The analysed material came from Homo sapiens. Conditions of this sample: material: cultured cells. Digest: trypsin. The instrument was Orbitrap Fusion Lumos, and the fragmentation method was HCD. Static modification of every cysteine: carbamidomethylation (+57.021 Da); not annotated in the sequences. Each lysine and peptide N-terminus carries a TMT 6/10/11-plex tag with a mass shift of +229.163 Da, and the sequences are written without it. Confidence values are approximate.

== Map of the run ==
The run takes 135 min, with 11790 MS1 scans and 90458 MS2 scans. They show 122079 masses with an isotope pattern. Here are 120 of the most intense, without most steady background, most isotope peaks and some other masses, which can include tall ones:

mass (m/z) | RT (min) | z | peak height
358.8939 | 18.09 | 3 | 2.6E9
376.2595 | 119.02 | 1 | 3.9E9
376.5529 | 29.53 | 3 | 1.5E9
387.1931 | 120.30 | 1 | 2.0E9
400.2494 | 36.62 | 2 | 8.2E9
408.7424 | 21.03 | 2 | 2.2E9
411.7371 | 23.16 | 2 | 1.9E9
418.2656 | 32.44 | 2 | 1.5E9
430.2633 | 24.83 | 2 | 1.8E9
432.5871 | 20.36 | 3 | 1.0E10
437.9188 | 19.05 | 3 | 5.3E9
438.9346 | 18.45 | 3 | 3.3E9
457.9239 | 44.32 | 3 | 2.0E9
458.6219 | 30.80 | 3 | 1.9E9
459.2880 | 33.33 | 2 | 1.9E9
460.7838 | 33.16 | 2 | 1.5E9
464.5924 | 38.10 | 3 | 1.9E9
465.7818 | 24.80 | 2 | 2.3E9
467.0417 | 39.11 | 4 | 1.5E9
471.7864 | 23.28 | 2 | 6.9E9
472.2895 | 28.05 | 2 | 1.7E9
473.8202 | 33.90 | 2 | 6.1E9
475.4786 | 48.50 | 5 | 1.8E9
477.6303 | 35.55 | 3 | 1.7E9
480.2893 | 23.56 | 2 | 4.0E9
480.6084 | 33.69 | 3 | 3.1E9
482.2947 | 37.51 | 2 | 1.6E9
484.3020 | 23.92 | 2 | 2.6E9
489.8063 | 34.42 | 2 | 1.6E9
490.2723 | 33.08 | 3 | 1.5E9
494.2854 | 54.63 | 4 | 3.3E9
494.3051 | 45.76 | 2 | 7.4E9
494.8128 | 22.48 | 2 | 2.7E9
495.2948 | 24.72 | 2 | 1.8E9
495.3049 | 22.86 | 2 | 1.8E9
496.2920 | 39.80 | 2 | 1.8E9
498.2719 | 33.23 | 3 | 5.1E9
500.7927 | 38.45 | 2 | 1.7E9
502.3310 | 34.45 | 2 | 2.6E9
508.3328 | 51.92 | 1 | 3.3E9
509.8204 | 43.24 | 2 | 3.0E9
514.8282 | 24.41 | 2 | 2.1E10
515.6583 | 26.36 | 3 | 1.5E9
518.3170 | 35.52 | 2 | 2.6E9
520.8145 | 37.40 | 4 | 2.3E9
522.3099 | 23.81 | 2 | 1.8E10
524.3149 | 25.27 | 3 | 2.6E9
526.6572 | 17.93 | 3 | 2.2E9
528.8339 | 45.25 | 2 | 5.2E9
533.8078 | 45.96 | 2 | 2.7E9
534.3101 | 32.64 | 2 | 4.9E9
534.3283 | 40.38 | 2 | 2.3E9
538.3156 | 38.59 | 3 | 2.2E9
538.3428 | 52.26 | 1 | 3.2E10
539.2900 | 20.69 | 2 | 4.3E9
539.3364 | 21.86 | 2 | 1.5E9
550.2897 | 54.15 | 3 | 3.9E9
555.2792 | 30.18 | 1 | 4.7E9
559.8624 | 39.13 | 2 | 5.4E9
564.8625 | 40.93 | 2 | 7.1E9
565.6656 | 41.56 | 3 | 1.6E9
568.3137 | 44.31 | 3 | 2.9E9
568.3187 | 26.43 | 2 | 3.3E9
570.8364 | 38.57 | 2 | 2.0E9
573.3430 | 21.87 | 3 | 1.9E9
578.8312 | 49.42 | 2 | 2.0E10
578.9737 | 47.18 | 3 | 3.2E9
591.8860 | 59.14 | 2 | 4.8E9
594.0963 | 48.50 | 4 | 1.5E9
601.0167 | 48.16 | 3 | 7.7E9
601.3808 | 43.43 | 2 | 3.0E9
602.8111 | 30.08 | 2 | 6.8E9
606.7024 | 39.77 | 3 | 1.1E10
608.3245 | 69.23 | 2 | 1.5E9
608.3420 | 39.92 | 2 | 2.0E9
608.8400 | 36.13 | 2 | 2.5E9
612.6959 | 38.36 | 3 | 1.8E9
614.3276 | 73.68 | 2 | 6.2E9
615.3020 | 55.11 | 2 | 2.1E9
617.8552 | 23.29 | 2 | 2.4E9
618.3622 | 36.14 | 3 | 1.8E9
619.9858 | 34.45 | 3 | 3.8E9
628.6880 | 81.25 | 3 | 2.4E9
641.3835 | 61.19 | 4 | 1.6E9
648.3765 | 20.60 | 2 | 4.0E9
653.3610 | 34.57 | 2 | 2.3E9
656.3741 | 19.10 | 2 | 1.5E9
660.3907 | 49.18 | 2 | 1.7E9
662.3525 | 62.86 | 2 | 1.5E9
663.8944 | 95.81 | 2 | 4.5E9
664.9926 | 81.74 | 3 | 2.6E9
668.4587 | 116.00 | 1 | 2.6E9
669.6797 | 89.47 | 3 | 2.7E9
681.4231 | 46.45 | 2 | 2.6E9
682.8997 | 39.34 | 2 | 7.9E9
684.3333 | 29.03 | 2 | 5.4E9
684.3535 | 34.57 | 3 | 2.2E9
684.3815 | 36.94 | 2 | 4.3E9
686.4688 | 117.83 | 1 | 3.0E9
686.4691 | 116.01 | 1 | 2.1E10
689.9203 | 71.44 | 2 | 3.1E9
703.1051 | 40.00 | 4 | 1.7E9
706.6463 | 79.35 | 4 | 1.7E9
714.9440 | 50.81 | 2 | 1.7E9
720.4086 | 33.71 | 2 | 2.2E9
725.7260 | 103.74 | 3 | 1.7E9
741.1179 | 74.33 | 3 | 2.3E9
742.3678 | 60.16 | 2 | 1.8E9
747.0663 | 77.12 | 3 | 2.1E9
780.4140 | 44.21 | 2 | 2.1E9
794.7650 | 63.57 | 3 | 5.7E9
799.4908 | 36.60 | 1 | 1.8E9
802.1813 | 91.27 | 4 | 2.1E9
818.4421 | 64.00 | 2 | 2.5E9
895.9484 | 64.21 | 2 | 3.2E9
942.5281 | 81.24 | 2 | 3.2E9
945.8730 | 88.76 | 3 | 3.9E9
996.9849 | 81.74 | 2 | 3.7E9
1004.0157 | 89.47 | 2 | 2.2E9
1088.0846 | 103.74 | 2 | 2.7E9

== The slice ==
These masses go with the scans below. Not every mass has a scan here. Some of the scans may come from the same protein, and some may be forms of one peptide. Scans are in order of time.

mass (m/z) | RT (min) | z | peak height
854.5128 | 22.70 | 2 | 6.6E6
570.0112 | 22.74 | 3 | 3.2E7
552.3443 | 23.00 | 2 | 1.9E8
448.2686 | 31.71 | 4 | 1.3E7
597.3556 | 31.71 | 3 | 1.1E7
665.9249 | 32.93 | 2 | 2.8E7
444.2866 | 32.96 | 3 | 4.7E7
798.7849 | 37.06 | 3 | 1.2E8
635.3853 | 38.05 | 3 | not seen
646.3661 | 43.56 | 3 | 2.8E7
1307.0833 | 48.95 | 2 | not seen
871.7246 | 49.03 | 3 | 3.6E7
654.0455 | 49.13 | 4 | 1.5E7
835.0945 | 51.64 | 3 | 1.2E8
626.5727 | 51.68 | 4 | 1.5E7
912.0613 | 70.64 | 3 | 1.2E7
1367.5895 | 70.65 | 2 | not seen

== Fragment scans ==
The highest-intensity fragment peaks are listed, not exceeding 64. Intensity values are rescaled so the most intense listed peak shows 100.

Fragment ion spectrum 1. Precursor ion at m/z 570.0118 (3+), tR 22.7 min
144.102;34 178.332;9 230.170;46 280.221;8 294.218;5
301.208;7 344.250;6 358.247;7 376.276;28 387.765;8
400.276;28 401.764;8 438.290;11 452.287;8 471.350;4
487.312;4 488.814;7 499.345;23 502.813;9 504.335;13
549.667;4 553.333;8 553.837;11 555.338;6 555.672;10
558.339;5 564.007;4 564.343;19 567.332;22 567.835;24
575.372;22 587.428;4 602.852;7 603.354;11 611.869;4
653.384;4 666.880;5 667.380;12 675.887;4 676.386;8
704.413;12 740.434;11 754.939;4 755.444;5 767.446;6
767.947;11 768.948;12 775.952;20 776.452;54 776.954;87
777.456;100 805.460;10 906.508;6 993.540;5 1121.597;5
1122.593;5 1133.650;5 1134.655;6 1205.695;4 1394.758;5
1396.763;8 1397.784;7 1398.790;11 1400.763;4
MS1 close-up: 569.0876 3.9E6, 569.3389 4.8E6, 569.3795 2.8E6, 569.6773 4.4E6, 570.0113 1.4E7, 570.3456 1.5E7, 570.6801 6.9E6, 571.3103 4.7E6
Leading candidate: KQSTTEAQK (99%)
Ion assignments:
- 230.17: whole tag
- 294.22: b1^2
- 358.25: b2^2
- 376.28: y1
- 401.76: b3^2
- 452.29: b4^2
- 487.31: y2-NH3
- 502.81: b5^2
- 504.34: y2
- 564.01: parent-H2O^3
- 567.33: b6^2
- 567.84: b6^2+i
- 575.37: y3
- 587.43: b1
- 602.85: b7^2
- 666.88: b8^2
- 704.41: y4
- 805.46: y5
- 906.51: y6
- 993.54: y7
- 1121.60: y8
- 1122.59: y8+i
- 1133.65: b6
- 1134.66: b6+i

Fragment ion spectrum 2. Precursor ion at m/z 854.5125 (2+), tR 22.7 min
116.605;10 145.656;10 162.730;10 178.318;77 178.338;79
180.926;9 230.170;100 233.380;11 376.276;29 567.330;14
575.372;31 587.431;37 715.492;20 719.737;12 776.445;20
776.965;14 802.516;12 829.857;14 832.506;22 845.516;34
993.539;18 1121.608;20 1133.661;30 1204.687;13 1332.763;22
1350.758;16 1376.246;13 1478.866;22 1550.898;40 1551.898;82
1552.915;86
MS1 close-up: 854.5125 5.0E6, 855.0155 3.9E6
The same neutral mass as scan 1, in a different charge state and at about the same time. The peaks in common include scan 1's b1, b6, b6^2, y1, y3, y7 and y8.
Leading candidate: KQSTTEAQK (99%)
Ion assignments:
- 230.17: whole tag
- 376.28: y1
- 567.33: b6^2
- 575.37: y3
- 587.43: b1
- 715.49: b2
- 802.52: b3
- 845.52: parent-H2O^2
- 993.54: y7
- 1121.61: y8
- 1133.66: b6
- 1204.69: b7
- 1332.76: b8

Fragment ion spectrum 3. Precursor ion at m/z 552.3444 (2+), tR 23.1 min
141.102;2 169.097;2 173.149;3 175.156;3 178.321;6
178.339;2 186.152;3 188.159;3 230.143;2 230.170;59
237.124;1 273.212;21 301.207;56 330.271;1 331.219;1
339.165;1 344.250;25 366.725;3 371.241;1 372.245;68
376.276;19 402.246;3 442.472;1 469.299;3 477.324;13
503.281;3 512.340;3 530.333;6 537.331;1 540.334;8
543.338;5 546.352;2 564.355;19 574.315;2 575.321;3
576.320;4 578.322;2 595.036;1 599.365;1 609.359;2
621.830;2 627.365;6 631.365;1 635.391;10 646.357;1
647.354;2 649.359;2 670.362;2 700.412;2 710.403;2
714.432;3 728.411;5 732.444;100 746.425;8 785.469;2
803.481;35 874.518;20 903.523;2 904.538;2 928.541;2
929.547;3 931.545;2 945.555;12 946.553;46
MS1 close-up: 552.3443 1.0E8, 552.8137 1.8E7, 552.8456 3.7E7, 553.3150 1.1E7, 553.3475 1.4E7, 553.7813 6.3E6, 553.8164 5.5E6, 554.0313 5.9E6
Leading candidate: AAPASTK (99%)
Ion assignments:
- 141.10: int AP-CO
- 169.10: int AP
- 230.17: whole tag
- 273.21: a1
- 301.21: b1
- 344.25: a2
- 366.73: y5^2
- 372.25: b2
- 376.28: y1
- 402.25: y6^2
- 469.30: b3
- 477.32: y2
- 512.34: a4
- 540.33: b4
- 543.34: parent-H2O^2
- 564.36: y3
- 609.36: b5-H2O
- 627.37: b5
- 635.39: y4
- 710.40: b6-H2O
- 714.43: y5-H2O
- 728.41: b6
- 732.44: y5
- 785.47: y6-H2O
- 803.48: y6

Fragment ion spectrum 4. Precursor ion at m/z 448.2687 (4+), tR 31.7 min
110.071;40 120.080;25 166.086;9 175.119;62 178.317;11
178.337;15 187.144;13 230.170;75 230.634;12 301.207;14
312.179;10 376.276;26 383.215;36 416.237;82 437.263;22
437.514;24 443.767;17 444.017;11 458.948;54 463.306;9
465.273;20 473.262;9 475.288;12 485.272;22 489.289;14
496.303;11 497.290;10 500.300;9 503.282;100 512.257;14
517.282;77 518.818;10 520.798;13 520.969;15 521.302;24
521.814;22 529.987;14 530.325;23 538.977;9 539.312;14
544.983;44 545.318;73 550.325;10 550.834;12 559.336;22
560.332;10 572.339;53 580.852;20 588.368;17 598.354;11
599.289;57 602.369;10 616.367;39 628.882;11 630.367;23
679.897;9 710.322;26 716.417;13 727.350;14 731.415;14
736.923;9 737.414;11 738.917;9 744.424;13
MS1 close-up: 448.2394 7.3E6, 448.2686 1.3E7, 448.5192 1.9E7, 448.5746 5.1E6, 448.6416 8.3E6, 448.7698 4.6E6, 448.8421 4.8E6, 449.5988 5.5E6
Leading candidate: ADTLTLKERER (99%)
Ion assignments:
- 175.12: y1
- 230.17: whole tag
- 230.63: y3^2
- 301.21: b1
- 416.24: b2
- 443.77: parent-H2O^4
- 444.02: parent-NH3^4
- 458.95: y9^3
- 465.27: y5-NH3^2
- 489.29: a3
- 496.30: b9^3
- 497.29: y10^3
- 517.28: b3
- 521.81: y6-NH3^2
- 530.33: y6^2
- 539.31: b10^3
- 572.34: y7-NH3^2
- 580.85: y7^2
- 602.37: a4
- 628.88: y8-NH3^2
- 630.37: b4
- 731.42: b5
- 736.92: y10-NH3^2
Likely also present: WSLQSEAHR/3 at m/z 448.24, with y2 312.18, y3 383.22, b2 503.28, y4 512.26, y5 599.29, b3 616.37, y6 727.35, b4 744.42

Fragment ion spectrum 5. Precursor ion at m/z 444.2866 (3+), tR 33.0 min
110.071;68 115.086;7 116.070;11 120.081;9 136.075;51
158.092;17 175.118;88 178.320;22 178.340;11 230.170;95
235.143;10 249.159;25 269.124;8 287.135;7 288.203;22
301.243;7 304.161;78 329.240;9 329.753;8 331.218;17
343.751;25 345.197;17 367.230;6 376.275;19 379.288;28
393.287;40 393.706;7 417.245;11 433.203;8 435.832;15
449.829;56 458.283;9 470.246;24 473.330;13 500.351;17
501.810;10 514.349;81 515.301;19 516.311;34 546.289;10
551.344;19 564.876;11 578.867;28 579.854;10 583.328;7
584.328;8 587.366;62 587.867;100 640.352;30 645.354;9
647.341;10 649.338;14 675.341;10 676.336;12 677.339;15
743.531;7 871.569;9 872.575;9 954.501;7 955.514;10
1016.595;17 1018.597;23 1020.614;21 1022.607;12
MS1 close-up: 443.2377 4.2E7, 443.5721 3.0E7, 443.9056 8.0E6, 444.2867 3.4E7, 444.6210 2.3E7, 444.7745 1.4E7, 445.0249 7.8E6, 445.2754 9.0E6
Leading candidate: VKVLEER (99%)
Ion assignments:
- 158.09: y1-NH3
- 175.12: y1
- 230.17: whole tag
- 287.14: y2-NH3
- 301.24: a1
- 304.16: y2
- 329.24: b1
- 343.75: b2^2
- 393.29: b3^2
- 433.20: y3
- 449.83: b4^2
- 501.81: y6^2
- 514.35: b5^2
- 546.29: y4
- 578.87: b6^2
- 645.35: y5

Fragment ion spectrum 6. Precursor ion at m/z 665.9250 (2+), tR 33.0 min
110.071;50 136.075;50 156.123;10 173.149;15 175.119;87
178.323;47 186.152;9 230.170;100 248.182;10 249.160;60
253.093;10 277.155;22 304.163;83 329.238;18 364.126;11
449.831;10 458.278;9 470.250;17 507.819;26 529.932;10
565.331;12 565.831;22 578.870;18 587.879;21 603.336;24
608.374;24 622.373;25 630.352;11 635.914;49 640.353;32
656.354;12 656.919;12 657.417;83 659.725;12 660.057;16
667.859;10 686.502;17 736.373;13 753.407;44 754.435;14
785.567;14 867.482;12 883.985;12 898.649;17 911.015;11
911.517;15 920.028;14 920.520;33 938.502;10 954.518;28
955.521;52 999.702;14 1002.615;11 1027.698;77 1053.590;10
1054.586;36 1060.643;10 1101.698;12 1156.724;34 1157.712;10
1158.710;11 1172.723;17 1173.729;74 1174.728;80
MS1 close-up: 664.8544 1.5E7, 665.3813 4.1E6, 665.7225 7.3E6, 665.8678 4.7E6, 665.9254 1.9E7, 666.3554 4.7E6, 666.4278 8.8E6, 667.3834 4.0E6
The same neutral mass as scan 5, in a different charge state and at about the same time. The peaks in common include scan 5's b1, b4^2, b6^2, y1 and y2.
Leading candidate: VKVLEER (95%)
Ion assignments:
- 175.12: y1
- 230.17: whole tag
- 304.16: y2
- 329.24: b1
- 449.83: b4^2
- 578.87: b6^2
- 656.92: parent-H2O^2
- 657.42: parent-NH3^2
- 686.50: b2
- 785.57: b3
- 898.65: b4
- 999.70: a5
- 1002.62: y6
- 1027.70: b5
- 1156.72: b6

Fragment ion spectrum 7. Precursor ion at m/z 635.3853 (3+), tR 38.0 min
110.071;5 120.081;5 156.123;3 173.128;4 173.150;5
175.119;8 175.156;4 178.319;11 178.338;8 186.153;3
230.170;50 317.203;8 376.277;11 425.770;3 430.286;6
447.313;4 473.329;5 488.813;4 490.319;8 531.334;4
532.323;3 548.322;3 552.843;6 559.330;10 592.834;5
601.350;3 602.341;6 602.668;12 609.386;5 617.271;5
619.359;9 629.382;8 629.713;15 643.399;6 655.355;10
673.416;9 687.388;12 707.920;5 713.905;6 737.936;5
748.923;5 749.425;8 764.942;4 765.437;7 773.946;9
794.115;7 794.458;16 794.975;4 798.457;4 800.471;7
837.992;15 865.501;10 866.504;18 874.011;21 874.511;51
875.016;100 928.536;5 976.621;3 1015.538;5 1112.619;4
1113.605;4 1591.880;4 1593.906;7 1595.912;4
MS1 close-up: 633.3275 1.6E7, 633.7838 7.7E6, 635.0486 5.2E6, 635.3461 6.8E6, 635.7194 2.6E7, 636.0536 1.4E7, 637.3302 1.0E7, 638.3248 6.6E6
Leading candidate: SLEQLQKENK (99%)
Ion assignments:
- 230.17: whole tag
- 317.20: b1
- 376.28: y1
- 430.29: b2
- 488.81: y4^2
- 490.32: y2
- 531.33: a3
- 552.84: y5^2
- 559.33: b3
- 601.35: y3-H2O
- 602.34: y3-NH3
- 609.39: y6^2
- 619.36: y3
- 629.38: parent-H2O^3
- 629.71: parent-NH3^3
- 643.40: b7^2
- 673.42: y7^2
- 687.39: b4
- 707.92: b8^2
- 737.94: y8^2
- 764.94: b9^2
- 800.47: b5
- 928.54: b6
- 976.62: y4

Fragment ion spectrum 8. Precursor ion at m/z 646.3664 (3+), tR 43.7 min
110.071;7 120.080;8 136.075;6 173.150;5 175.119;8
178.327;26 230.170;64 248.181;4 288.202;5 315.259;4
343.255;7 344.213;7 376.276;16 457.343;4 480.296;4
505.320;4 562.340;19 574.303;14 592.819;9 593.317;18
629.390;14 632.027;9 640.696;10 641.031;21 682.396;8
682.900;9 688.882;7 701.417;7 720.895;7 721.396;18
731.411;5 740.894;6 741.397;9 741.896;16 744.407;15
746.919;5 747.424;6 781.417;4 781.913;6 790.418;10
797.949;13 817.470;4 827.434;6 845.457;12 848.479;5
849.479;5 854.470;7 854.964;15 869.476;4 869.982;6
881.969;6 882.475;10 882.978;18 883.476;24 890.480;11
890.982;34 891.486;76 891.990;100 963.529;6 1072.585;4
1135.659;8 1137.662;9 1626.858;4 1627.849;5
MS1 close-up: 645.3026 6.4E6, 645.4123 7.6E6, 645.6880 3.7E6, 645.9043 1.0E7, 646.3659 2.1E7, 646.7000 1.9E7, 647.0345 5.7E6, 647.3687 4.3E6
Leading candidate: NTEAVTLNFRGEK (99%)
Ion assignments:
- 120.08: imm F
- 230.17: whole tag
- 344.21: b1
- 376.28: y1
- 505.32: y2
- 562.34: y3
- 574.30: b3
- 640.70: parent-NH3^3
- 641.03: parent-NH3^3+i
- 682.40: y10^2
- 682.90: y10^2+i
- 701.42: y4-NH3
- 744.41: b5
- 746.92: y11^2
- 747.42: y11^2+i
- 781.42: b12^2
- 781.91: b12^2+i
- 845.46: b6
- 848.48: y5-NH3
- 849.48: y5-NH3+i
- 1072.59: b8

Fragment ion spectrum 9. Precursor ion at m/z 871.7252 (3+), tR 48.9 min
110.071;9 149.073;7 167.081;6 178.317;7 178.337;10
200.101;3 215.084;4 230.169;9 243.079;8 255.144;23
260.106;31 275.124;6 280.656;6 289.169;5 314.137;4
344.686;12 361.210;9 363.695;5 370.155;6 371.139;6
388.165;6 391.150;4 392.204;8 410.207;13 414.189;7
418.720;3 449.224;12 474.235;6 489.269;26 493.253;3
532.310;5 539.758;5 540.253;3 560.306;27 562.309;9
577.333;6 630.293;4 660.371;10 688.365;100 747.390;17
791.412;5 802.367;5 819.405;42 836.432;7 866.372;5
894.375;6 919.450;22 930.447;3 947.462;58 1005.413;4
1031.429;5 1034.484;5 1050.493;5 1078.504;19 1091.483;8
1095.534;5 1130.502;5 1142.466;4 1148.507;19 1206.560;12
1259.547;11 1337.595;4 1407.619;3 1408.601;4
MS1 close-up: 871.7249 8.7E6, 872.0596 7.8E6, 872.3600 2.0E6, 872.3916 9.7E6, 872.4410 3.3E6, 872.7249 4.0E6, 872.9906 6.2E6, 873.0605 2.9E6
Leading candidate: MQAQMQMQMQGGDGDGGALGHHV (99%)
Ion assignments:
- 110.07: imm H
- 200.10: int QA
- 230.17: whole tag
- 255.14: y2
- 260.11: int QM
- 275.12: int HH
- 361.21: b1
- 388.17: int QMQ
- 392.20: y3
- 449.22: y4
- 489.27: b2
- 532.31: a3
- 560.31: b3
- 562.31: y5
- 660.37: a4
- 688.37: b4
- 747.39: y8
- 791.41: a5
- 819.41: b5
- 947.46: b6
- 1078.50: b7
- 1091.48: y12
- 1130.50: y13-H2O
- 1148.51: y13
- 1206.56: b8
- 1259.55: y14-NH3
- 1337.60: b9
- 1407.62: y15

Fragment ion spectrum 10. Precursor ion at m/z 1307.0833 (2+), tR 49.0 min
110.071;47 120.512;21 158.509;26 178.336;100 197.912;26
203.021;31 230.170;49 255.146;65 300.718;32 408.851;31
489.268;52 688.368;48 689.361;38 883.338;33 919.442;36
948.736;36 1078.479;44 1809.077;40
Same neutral mass as scan 9, in a different charge state and at about the same time. Recurring here: scan 9's b2, b4 and y2.
Leading candidate: MQAQMQMQMQGGDGDGGALGHHV (60%)
Ion assignments:
- 110.07: imm H
- 230.17: whole tag
- 255.15: y2
- 489.27: b2
- 688.37: b4
- 919.44: y10

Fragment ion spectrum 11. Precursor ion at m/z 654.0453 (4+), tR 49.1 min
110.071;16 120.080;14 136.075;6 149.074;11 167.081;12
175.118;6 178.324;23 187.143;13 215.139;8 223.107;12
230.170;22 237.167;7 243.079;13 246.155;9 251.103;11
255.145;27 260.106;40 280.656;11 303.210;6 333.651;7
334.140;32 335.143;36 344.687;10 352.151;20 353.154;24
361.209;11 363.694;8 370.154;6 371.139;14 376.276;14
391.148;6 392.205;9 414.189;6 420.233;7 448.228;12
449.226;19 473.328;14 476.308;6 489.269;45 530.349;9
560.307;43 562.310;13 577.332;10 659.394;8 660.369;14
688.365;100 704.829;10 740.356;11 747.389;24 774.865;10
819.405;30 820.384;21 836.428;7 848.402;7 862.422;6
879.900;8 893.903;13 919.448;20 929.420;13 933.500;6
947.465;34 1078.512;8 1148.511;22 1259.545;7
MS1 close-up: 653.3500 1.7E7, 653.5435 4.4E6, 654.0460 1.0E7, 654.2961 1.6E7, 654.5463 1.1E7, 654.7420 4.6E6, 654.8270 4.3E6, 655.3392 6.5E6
Same neutral mass as scan 9, at another charge and at about the same time. Shared peaks include scan 9's b6, b7, y2, y3, y4, y5, y8 and y13.
Leading candidate: MQAQMQMQMQGGDGDGGALGHHV (99%)
Ion assignments:
- 110.07: imm H
- 230.17: whole tag
- 255.15: y2
- 260.11: int QM
- 361.21: b1
- 391.15: int MQM
- 392.21: y3
- 449.23: y4
- 489.27: b2
- 560.31: b3
- 562.31: y5
- 660.37: a4
- 688.37: b4
- 747.39: y8
- 819.41: b5
- 862.42: y9
- 919.45: y10
- 947.47: b6
- 1078.51: b7
- 1148.51: y13
- 1259.55: y14-NH3

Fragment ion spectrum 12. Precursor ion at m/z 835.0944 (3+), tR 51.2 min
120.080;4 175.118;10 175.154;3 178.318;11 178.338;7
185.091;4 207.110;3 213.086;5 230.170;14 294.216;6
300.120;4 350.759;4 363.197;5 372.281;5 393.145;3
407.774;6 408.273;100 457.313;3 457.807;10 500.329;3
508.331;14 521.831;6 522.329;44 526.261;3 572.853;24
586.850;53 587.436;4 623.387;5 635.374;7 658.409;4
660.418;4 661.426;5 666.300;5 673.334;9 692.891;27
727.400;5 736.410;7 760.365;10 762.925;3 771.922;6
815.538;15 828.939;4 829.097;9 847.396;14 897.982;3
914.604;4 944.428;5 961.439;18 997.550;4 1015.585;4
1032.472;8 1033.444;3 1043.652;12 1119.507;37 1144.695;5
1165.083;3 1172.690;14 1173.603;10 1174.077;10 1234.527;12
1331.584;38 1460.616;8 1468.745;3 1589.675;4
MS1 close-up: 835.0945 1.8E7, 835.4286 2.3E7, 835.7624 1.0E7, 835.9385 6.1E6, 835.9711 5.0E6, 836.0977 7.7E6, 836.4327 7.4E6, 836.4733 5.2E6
Leading candidate: KLDVEEPDSANSSFYSTR (99%)
Ion assignments:
- 120.08: imm F
- 175.12: y1
- 185.09: int PD-CO
- 213.09: int PD
- 230.17: whole tag
- 294.22: b1^2
- 300.12: int PDS
- 350.76: b2^2
- 363.20: y3
- 408.27: b3^2
- 457.81: b4^2
- 522.33: b5^2
- 526.26: y4
- 586.85: b6^2
- 587.44: b1
- 635.37: b7^2
- 666.30: y12^2
- 673.33: y5
- 692.89: b8^2
- 727.40: b9-H2O^2
- 736.41: b9^2
- 760.37: y6
- 762.93: b10-H2O^2
- 771.92: b10^2
- 815.54: b3
- 828.94: b11^2
- 829.10: parent-H2O^3
- 847.40: y7
- 914.60: b4
- 961.44: y8
- 1032.47: y9
- 1043.65: b5
- 1119.51: y10
- 1144.70: a6
- 1165.08: b17^2
- 1172.69: b6
- 1234.53: y11
- 1331.58: y12
- 1460.62: y13
- 1589.68: y14

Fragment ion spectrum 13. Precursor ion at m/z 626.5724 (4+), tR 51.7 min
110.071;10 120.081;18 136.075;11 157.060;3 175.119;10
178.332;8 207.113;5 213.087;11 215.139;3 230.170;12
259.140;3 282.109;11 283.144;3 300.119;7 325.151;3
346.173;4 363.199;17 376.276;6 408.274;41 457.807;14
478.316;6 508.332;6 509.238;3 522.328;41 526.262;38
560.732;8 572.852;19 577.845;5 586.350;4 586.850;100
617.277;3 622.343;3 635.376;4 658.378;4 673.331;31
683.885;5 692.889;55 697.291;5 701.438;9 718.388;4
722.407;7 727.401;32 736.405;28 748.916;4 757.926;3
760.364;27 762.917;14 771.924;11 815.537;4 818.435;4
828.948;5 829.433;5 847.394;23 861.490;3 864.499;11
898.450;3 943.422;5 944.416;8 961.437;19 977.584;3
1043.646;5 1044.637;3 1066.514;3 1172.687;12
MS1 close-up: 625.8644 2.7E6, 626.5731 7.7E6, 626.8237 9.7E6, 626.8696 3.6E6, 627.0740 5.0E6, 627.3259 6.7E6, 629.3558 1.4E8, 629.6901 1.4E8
The same neutral mass as scan 12, at another charge and at about the same time. The peaks in common include that scan's b11^2, y1, y3, y4, y5, y6, y7 and y8.
Leading candidate: KLDVEEPDSANSSFYSTR (99%)
Ion assignments:
- 120.08: imm F
- 136.08: imm Y
- 175.12: y1
- 213.09: int PD
- 230.17: whole tag
- 259.14: y2-NH3
- 282.11: int PDS-H2O
- 300.12: int PDS
- 346.17: y3-NH3
- 363.20: y3
- 408.27: b3^2
- 457.81: b4^2
- 509.24: y4-NH3
- 522.33: b5^2
- 526.26: y4
- 577.85: b6-H2O^2
- 586.85: b6^2
- 635.38: b7^2
- 673.33: y5
- 683.89: b8-H2O^2
- 692.89: b8^2
- 727.40: b9-H2O^2
- 736.41: b9^2
- 760.36: y6
- 762.92: b10-H2O^2
- 771.92: b10^2
- 815.54: b3
- 828.95: b11^2
- 847.39: y7
- 943.42: y8-H2O
- 944.42: y8-NH3
- 961.44: y8
- 1043.65: b5
- 1172.69: b6

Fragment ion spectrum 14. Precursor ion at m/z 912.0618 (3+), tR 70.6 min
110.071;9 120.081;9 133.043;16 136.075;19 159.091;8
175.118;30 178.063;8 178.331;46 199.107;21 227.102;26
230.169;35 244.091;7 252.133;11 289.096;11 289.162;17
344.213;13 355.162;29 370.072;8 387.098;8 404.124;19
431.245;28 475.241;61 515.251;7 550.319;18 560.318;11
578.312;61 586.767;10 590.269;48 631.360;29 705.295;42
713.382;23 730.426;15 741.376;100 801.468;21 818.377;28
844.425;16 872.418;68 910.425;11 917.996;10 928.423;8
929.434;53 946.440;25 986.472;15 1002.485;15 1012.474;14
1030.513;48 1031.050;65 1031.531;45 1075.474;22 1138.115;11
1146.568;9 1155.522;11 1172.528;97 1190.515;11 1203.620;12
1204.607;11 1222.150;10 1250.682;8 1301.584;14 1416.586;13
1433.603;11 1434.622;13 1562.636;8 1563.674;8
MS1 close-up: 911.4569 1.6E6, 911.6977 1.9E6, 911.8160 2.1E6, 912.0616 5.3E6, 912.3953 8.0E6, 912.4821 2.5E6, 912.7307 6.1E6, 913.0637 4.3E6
Leading candidate: NSFYMGTCQDEPEQLDDWNR (99%)
Ion assignments:
- 120.08: imm F
- 133.04: imm C(cam)
- 136.08: imm Y
- 159.09: imm W
- 175.12: y1
- 199.11: int EP-CO
- 227.10: int EP
- 230.17: whole tag
- 244.09: int QD
- 289.10: int CQ
- 289.16: y2
- 344.21: b1
- 355.16: int PEQ
- 404.12: int CQD
- 431.25: b2
- 475.24: y3
- 550.32: a3
- 578.31: b3
- 586.77: y9^2
- 590.27: y4
- 705.30: y5
- 713.38: a4
- 741.38: b4
- 818.38: y6
- 844.43: a5
- 872.42: b5
- 928.42: y7-H2O
- 929.43: b6
- 946.44: y7
- 1012.47: b7-H2O
- 1075.47: y8
- 1172.53: y9
- 1190.52: b8
- 1301.58: y10
- 1416.59: y11
- 1433.60: b10
- 1562.64: b11

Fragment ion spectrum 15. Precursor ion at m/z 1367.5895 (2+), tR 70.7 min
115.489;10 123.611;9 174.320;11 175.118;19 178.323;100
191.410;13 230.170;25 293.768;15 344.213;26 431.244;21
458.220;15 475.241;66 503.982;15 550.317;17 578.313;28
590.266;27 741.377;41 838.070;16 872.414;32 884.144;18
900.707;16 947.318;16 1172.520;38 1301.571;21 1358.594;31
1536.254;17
Same neutral mass as scan 14, in a different charge state and at about the same time. Recurring here: scan 14's b3, b4, b5, y1, y3, y4, y9 and y10.
Leading candidate: NSFYMGTCQDEPEQLDDWNR (99%)
Ion assignments:
- 175.12: y1
- 230.17: whole tag
- 344.21: b1
- 431.24: b2
- 475.24: y3
- 550.32: a3
- 578.31: b3
- 590.27: y4
- 741.38: b4
- 872.41: b5
- 1172.52: y9
- 1301.57: y10
- 1358.59: parent-H2O^2

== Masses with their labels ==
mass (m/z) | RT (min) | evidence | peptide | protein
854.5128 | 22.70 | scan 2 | KQSTTEAQK | NUMA1
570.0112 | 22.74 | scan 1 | KQSTTEAQK | NUMA1
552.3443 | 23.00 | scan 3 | AAPASTK | NUMA1
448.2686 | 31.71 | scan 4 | ADTLTLKERER | SEPTIN2
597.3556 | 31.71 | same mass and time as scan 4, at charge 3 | ADTLTLKERER | SEPTIN2
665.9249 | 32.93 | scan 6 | VKVLEER | NUMA1
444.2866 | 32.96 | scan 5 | VKVLEER | NUMA1
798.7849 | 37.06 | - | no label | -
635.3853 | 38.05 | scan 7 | SLEQLQKENK | NUMA1
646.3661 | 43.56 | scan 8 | NTEAVTLNFRGEK | CPSF3
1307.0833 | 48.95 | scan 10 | MQAQMQMQMQGGDGDGGALGHHV (uncertain) | SEPTIN2, if the peptide is right
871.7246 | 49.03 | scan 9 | MQAQMQMQMQGGDGDGGALGHHV | SEPTIN2
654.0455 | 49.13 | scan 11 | MQAQMQMQMQGGDGDGGALGHHV | SEPTIN2
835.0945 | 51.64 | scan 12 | KLDVEEPDSANSSFYSTR | NUMA1
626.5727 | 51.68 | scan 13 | KLDVEEPDSANSSFYSTR | NUMA1
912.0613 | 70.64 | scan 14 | NSFYMGTCQDEPEQLDDWNR | NUMA1
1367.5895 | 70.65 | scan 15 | NSFYMGTCQDEPEQLDDWNR | NUMA1

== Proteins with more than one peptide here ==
- Scans 1, 2, 3, 5, 6, 7, 12, 13, 14 and 15: 6 peptides of Nuclear mitotic apparatus protein 1 (NUMA1, Q14980). These scans cover residues 1517-1523, 1637-1646, 1822-1839, 1900-1919, 2024-2032 and 2034-2040 of its 2115 residues.
- Scans 4, 9 and 11: 2 peptides of Septin-2 (SEPTIN2, Q15019). These scans cover residues 184-194 and 339-361 of its 361 residues. Scan 10 may belong here too.